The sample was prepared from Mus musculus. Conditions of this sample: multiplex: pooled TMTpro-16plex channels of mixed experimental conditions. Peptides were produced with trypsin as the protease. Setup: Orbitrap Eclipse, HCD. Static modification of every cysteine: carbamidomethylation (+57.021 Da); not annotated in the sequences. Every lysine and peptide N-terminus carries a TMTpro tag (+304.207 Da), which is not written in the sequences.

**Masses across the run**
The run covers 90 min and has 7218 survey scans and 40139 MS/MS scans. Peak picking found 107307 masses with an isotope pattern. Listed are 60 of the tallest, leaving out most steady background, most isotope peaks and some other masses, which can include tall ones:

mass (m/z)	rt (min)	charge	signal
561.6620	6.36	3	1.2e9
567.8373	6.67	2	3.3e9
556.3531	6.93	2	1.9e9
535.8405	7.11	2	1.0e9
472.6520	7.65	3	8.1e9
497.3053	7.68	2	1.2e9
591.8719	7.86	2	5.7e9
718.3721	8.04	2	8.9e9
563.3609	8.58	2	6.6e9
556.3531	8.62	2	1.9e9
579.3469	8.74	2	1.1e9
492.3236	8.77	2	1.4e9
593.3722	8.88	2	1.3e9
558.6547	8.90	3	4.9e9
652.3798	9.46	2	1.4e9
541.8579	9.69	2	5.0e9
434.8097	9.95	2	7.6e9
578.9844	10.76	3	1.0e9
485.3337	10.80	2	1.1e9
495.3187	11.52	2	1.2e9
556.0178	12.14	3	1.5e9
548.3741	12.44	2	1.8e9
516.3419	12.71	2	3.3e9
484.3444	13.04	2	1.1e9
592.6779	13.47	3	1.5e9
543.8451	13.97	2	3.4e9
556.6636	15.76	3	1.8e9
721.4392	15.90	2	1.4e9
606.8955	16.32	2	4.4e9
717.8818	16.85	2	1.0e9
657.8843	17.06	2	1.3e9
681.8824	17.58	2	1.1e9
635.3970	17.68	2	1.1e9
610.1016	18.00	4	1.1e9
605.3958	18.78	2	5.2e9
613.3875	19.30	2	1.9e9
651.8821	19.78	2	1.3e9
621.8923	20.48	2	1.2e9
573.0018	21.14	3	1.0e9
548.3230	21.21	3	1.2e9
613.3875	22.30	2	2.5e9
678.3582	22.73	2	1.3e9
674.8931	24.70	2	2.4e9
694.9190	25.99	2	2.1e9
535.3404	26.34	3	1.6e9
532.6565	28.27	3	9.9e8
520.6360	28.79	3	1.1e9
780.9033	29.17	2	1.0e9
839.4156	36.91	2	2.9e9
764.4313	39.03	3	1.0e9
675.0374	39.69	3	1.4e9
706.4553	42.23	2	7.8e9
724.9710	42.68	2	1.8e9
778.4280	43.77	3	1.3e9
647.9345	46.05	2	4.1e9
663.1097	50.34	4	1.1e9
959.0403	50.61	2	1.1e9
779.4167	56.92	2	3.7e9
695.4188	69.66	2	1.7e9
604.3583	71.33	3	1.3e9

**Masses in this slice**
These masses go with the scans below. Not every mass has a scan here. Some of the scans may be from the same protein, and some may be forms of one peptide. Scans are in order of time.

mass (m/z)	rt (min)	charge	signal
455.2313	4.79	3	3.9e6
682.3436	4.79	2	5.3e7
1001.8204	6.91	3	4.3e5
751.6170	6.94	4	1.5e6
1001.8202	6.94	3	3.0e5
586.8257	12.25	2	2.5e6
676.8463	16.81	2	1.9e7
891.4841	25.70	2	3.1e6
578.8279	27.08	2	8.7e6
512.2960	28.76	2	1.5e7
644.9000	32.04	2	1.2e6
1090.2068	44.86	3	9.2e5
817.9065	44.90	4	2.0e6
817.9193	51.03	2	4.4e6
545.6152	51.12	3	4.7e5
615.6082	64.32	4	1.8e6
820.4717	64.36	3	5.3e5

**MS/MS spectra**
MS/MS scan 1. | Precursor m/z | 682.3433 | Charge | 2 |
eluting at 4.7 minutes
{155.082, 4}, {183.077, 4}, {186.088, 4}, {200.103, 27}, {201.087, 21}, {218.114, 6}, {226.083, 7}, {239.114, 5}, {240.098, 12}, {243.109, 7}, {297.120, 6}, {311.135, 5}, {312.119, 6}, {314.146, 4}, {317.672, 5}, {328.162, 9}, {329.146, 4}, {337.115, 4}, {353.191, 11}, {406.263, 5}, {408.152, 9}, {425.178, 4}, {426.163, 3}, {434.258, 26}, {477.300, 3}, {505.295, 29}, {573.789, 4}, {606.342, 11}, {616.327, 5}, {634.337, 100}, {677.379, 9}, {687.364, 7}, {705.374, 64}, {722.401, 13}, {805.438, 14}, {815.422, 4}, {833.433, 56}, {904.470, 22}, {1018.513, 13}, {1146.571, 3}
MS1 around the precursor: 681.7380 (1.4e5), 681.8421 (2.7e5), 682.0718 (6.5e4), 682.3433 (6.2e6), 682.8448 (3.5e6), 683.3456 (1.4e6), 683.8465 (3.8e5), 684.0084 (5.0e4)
Fragment matches: 634.337 = b3 | 705.374 = b4 | 833.433 = b5 | 505.295 = b2 | 200.103 = y2-H2O | 434.258 = b1 | 904.470 = b6 | 201.087 = y2-NH3 | 805.438 = a5 | 1018.513 = b7 | 606.342 = a3 | 328.162 = y3-H2O | 677.379 = a4 | 243.109 = internal-NQ | 687.364 = b4-H2O | 218.114 = y2 | 406.263 = a1 | 616.327 = b3-H2O | 329.146 = y3-NH3 | 314.146 = internal-QAN | 815.422 = b5-H2O | 186.088 = internal-AN | 477.300 = a2 | 1146.571 = b8
Proposed sequence: EAEAQANQQA, near certain

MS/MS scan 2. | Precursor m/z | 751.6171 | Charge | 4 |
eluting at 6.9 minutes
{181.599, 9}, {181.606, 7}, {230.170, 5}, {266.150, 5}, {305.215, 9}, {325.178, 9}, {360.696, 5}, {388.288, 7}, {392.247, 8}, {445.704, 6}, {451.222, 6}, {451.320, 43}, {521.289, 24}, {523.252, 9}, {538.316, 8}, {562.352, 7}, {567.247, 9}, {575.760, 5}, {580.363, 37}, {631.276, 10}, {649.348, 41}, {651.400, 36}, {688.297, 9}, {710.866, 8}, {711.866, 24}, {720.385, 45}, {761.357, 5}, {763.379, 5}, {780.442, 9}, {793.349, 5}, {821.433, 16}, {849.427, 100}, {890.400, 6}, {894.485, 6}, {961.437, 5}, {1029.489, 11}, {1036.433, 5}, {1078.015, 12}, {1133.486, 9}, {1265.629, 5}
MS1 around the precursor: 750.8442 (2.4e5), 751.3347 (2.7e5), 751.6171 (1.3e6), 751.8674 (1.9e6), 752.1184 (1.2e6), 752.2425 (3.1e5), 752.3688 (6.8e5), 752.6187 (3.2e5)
Fragment matches: 849.427 = b5 | 720.385 = b4 | 451.320 = y1 | 649.348 = b3 | 580.363 = y2 | 651.400 = y3 | 521.289 = b2 | 821.433 = a5 | 1078.015 = y18++ | 1029.489 = y17++ | 780.442 = y4 | 523.252 = internal-PPAAAD | 305.215 = whole tag | 392.247 = b1 | 562.352 = y2-H2O | 894.485 = y5 | 1265.629 = y9 | 266.150 = internal-PPA
Proposed sequence: SEQAEPPAAADTHEAGDQNEAEK, near certain

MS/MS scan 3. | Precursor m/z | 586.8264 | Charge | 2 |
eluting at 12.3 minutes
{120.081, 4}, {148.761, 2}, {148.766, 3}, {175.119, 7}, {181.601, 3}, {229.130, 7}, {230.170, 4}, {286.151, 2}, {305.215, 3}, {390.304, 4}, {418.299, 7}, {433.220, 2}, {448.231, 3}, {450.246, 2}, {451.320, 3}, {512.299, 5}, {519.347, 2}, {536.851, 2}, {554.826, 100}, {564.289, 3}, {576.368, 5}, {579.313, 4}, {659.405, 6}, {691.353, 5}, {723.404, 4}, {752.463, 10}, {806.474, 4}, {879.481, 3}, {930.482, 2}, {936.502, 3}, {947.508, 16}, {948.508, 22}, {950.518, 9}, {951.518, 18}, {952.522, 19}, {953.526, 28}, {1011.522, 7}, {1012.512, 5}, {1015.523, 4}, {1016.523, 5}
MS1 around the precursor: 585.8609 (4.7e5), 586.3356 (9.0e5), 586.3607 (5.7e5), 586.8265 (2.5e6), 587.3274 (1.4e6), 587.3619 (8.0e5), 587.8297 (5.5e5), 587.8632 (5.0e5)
Fragment matches: 554.826 = parent-CH4SO++ | 175.119 = y1 | 418.299 = b1 | 659.405 = b4-CH4SO | 576.368 = b3 | 691.353 = y6-CH4SO | 806.474 = b5-CH4SO | 723.404 = b4 | 120.081 = immonium F | 390.304 = a1 | 305.215 = whole tag | 450.246 = y3 | 286.151 = y2-NH3 | 433.220 = y3-NH3 | 519.347 = b2
Proposed sequence: ITGM(+15.99)FQR, likely

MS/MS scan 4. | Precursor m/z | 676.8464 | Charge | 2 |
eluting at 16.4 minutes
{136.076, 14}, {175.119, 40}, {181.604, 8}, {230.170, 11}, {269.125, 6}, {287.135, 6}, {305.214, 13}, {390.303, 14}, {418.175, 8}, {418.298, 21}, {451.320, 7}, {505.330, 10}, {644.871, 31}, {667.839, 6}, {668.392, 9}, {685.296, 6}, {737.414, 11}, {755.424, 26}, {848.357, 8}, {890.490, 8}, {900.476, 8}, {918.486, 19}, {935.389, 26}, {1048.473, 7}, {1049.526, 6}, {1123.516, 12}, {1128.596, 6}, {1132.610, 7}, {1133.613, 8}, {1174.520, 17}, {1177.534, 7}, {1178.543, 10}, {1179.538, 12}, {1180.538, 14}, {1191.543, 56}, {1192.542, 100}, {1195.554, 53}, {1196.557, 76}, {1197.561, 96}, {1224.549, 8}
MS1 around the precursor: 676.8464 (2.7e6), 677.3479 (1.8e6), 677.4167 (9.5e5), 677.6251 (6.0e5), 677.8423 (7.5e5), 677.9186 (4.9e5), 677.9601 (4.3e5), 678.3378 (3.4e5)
Fragment matches: 175.119 = y1 | 755.424 = b4 | 935.389 = y7 | 418.298 = b1 | 918.486 = b5 | 136.076 = immonium Y | 390.303 = a1 | 305.214 = whole tag | 737.414 = b4-H2O | 505.330 = b2 | 668.392 = b3 | 418.175 = y3-NH3 | 900.476 = b5-H2O | 890.490 = a5 | 848.357 = y6 | 1049.526 = b6 | 287.135 = y2-NH3 | 667.839 = parent-H2O++ | 685.296 = y5
Proposed sequence: ISYSYMER, near certain

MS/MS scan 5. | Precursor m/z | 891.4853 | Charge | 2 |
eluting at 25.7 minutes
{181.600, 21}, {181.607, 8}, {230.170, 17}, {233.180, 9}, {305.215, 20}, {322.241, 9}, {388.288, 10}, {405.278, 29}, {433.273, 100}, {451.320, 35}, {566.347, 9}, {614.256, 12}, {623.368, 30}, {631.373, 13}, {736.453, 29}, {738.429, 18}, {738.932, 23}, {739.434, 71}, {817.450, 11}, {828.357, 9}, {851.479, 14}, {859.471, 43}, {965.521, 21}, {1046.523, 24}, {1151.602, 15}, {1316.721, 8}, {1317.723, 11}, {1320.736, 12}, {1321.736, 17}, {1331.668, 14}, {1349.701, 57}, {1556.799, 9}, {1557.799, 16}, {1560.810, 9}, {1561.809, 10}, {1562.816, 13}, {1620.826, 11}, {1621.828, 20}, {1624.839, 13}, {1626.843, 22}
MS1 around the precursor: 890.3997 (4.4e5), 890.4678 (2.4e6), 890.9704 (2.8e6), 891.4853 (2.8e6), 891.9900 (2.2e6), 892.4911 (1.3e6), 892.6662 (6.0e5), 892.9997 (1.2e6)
Fragment matches: 433.273 = b1 | 1349.701 = y9 | 451.320 = y1 | 623.368 = y3 | 405.278 = a1 | 736.453 = y4 | 1046.523 = b6 | 965.521 = y6 | 305.215 = whole tag | 1151.602 = y7 | 851.479 = y5 | 631.373 = b3 | 614.256 = internal-PTWND | 817.450 = b4 | 566.347 = y2
Proposed sequence: QPTWNDLGDK, near certain

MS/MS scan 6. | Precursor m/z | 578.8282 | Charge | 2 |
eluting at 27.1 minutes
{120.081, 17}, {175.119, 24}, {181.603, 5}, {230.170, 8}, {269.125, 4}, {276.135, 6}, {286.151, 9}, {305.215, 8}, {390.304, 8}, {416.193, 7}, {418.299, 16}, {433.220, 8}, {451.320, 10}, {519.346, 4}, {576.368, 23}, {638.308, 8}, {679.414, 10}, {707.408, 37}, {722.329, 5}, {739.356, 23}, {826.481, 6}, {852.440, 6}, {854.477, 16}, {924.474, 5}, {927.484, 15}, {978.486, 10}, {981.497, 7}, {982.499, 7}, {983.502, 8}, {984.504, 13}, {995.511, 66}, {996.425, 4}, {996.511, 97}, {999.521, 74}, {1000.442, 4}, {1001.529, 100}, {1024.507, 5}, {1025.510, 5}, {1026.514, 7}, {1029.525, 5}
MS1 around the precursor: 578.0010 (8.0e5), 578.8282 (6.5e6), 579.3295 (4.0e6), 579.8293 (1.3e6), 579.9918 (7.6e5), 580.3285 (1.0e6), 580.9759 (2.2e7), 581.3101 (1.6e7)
Fragment matches: 707.408 = b4 | 175.119 = y1 | 576.368 = b3 | 739.356 = y6 | 120.081 = immonium F | 418.299 = b1 | 854.477 = b5 | 679.414 = a4 | 286.151 = y2-NH3 | 638.308 = y5 | 433.220 = y3-NH3 | 390.304 = a1 | 305.215 = whole tag | 826.481 = a5 | 722.329 = y6-NH3 | 519.346 = b2
Proposed sequence: ITGMFQR, near certain

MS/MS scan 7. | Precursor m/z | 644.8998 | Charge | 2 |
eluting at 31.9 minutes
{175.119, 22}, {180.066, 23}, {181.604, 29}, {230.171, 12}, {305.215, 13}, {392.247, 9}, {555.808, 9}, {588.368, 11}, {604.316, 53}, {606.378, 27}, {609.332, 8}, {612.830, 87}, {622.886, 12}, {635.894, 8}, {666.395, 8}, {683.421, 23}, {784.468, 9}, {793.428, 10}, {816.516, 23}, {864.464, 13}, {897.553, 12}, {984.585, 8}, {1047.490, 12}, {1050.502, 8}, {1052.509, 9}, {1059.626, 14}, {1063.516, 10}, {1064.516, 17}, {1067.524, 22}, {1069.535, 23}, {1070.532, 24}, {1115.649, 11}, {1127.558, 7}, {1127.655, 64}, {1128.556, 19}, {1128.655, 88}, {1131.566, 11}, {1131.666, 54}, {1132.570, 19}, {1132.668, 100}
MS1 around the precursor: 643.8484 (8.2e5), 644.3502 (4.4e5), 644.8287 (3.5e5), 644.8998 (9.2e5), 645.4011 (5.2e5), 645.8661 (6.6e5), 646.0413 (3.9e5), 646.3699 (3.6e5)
Fragment matches: 606.378 = b3 | 816.516 = b5 | 683.421 = y6 | 175.119 = y1 | 305.215 = whole tag | 897.553 = y8 | 588.368 = b3-H2O | 784.468 = y7 | 392.247 = b1 | 635.894 = parent-H2O++ | 666.395 = y6-NH3
Proposed sequence: SLTPLLGQR, near certain

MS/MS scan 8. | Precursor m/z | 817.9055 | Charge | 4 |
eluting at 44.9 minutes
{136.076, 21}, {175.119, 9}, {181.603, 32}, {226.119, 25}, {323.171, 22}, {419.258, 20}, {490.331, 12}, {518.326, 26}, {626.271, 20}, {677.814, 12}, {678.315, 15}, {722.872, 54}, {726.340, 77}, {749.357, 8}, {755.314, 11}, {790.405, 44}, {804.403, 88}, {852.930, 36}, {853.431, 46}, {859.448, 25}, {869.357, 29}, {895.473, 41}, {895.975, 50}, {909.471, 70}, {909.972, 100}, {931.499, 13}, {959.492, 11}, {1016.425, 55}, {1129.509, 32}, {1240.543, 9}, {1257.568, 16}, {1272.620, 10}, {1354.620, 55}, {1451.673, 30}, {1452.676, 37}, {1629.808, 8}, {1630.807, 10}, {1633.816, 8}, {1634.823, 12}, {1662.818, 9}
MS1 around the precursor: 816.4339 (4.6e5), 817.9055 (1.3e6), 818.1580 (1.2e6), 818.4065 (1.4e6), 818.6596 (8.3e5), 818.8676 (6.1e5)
Fragment matches: 909.972 = b14++ isotope | 804.403 = b12++ | 726.340 = y11++ | 909.471 = b14++ | 1354.620 = y10 | 1016.425 = y7 | 722.872 = b11++ | 853.431 = b13++ isotope | 1452.676 = y11 isotope | 852.930 = b13++ | 1129.509 = y8 | 1451.673 = y11 | 869.357 = y6 | 518.326 = b2 | 859.448 = b5 | 226.119 = internal-PQ | 323.171 = internal-PPQ | 136.076 = immonium Y | 419.258 = b1 | 626.271 = y4 | 1257.568 = y9 | 678.315 = y10++ isotope | 677.814 = y10++ | 490.331 = a2 | 755.314 = y5 | 1240.543 = y9-NH3 | 175.119 = y1
Proposed sequence: NVPEDSRPSTGYPLPPQIFNECQYR, near certain

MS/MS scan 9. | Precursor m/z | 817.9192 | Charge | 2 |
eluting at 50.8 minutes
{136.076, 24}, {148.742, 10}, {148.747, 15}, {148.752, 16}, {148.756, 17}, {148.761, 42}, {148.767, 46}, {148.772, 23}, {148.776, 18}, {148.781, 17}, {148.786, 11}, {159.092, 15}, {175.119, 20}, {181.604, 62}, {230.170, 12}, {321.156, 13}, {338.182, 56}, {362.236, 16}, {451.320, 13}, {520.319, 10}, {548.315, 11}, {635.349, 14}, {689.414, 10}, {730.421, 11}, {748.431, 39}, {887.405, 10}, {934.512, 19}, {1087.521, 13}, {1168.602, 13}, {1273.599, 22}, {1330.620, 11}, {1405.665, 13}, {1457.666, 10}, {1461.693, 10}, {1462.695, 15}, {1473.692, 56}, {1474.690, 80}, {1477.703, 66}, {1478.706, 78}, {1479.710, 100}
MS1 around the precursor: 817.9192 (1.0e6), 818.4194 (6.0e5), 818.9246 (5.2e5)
Fragment matches: 338.182 = y2 | 748.431 = b4 | 136.076 = immonium Y | 1273.599 = y9 | 175.119 = y1 | 934.512 = b5 | 362.236 = b1 | 159.092 = immonium W | 635.349 = b3 | 321.156 = y2-NH3 | 1087.521 = y8 | 1168.602 = b7 | 730.421 = b4-H2O | 548.315 = b2 | 520.319 = a2 | 887.405 = y6
Proposed sequence: GWSLWYAEYR, near certain

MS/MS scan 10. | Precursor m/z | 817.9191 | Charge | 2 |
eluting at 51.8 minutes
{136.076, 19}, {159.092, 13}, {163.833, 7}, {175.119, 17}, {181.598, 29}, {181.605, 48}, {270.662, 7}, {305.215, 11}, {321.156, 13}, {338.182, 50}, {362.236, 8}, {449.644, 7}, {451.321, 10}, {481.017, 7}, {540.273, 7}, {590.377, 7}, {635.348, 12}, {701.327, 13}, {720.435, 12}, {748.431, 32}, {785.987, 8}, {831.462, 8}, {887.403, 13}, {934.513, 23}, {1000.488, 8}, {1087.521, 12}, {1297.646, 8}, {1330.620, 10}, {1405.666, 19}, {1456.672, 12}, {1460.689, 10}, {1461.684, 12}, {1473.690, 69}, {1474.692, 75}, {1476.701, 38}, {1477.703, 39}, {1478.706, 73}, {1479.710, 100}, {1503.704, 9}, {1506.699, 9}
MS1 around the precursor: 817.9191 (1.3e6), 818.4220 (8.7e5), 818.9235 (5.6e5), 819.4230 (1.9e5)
The same precursor as scan 9. Shared peaks include scan 9's b1, b3, b4, b5, y1, y2, y6 and y8.
Fragment matches: 338.182 = y2 | 748.431 = b4 | 934.513 = b5 | 136.076 = immonium Y | 175.119 = y1 | 887.403 = y6 | 159.092 = immonium W | 701.327 = y5 | 321.156 = y2-NH3 | 1087.521 = y8 | 720.435 = a4 | 635.348 = b3 | 305.215 = whole tag | 1297.646 = b8 | 362.236 = b1 | 1000.488 = y7
Proposed sequence: GWSLWYAEYR, near certain

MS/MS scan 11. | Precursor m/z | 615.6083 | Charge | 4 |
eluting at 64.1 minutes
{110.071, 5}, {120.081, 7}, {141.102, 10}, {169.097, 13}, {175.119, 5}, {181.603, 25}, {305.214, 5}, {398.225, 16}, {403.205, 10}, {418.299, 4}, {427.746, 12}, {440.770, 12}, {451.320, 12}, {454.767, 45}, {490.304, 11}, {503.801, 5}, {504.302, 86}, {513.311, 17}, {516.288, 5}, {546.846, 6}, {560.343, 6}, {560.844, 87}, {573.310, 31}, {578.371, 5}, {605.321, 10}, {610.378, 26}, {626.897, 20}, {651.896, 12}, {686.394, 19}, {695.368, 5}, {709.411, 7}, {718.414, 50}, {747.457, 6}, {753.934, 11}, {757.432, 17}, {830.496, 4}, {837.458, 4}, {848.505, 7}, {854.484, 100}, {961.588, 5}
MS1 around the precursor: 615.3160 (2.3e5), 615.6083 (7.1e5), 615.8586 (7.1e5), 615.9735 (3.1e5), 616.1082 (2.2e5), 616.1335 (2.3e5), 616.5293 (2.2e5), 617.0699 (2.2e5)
Fragment matches: 854.484 = y9 | 560.844 = b8++ | 504.302 = b7++ | 718.414 = b11++ | 454.767 = b6++ | 573.310 = y6 | 610.378 = b9++ | 686.394 = y7 | 513.311 = b2 | 757.432 = y8 | 398.225 = b5++ | 169.097 = internal-PA | 427.746 = y9++ | 651.896 = b10-H2O++ | 753.934 = b12++ | 141.102 = internal-PA-CO | 403.205 = y4 | 709.411 = b11-H2O++ | 516.288 = y5 | 305.214 = whole tag | 175.119 = y1 | 110.071 = immonium H | 837.458 = y9-NH3
Proposed sequence: AHPQGLVLVTDAVPALGLGNGR, near certain

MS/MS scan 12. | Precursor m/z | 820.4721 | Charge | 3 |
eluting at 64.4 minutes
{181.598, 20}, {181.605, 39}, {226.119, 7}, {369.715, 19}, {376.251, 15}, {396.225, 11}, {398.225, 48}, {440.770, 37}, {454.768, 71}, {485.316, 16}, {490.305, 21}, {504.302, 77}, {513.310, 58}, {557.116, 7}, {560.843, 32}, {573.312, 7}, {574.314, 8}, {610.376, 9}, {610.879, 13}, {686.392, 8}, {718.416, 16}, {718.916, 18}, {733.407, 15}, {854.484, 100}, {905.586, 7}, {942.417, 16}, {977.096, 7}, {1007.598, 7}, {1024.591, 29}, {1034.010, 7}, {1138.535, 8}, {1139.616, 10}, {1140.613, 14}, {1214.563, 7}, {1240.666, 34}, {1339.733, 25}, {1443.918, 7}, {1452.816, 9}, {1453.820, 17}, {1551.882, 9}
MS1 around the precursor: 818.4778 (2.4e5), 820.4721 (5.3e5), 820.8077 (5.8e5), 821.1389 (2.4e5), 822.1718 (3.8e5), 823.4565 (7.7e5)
Same neutral mass as scan 11, in a different charge state and at about the same time. Shared peaks include that scan's b6++, b7++, b8++, b9++, b11++, y6, y7 and y9.
Fragment matches: 854.484 = y9 | 504.302 = b7++ | 454.768 = b6++ | 513.310 = b2 | 398.225 = b5++ | 1240.666 = y13 | 560.843 = b8++ | 1024.591 = y11 | 1339.733 = y14 | 369.715 = b4++ | 718.916 = b11++ isotope | 485.316 = a2 | 718.416 = b11++ | 376.251 = b1 | 610.879 = b9++ isotope | 396.225 = internal-PQGL | 1139.616 = y12 | 1452.816 = y15 | 610.376 = b9++ | 1551.882 = y16 | 686.392 = y7 | 573.312 = y6 | 1007.598 = b7 | 226.119 = internal-PQ
Proposed sequence: AHPQGLVLVTDAVPALGLGNGR, near certain

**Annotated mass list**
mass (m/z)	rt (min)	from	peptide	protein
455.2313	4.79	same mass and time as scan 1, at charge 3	EAEAQANQQA	Sh3bgrl
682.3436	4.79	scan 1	EAEAQANQQA	Sh3bgrl
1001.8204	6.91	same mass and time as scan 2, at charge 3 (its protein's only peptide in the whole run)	SEQAEPPAAADTHEAGDQNEAEK	Nherf1 (rests on one peptide)
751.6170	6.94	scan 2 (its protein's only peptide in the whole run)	SEQAEPPAAADTHEAGDQNEAEK	Nherf1 (rests on one peptide)
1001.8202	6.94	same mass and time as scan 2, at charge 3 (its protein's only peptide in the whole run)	SEQAEPPAAADTHEAGDQNEAEK	Nherf1 (rests on one peptide)
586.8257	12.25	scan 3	ITGM(+15.99)FQR (uncertain)	Eef1g, if the peptide is right
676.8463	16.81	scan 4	ISYSYMER	Ephx1
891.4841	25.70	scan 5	QPTWNDLGDK	Txndc5
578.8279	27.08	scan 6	ITGMFQR	Eef1g
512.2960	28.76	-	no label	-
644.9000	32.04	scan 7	SLTPLLGQR	Ephx1
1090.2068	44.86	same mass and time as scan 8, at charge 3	NVPEDSRPSTGYPLPPQIFNECQYR	Sh3bgrl
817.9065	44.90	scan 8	NVPEDSRPSTGYPLPPQIFNECQYR	Sh3bgrl
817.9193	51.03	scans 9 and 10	GWSLWYAEYR	Eef1g
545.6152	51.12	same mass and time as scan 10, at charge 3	GWSLWYAEYR	Eef1g
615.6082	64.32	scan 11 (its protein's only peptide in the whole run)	AHPQGLVLVTDAVPALGLGNGR	Amdhd2 (rests on one peptide)
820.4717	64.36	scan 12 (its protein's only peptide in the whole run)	AHPQGLVLVTDAVPALGLGNGR	Amdhd2 (rests on one peptide)

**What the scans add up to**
- Scans 1 and 8: 2 peptides of Adapter Sh3bgrl (Sh3bgrl, Q9JJU8). These scans cover residues 52-76 and 105-114 of its 114 residues.
- Scans 4 and 7: 2 peptides of Epoxide hydrolase 1 (Ephx1, Q9D379). These scans cover residues 259-267 and 421-428 of its 455 residues.
- Scans 6, 9 and 10: 2 peptides of Elongation factor 1-gamma (Eef1g, Q9D8N0). These scans cover residues 318-327 and 342-348 of its 437 residues. Scan 3 may belong here too.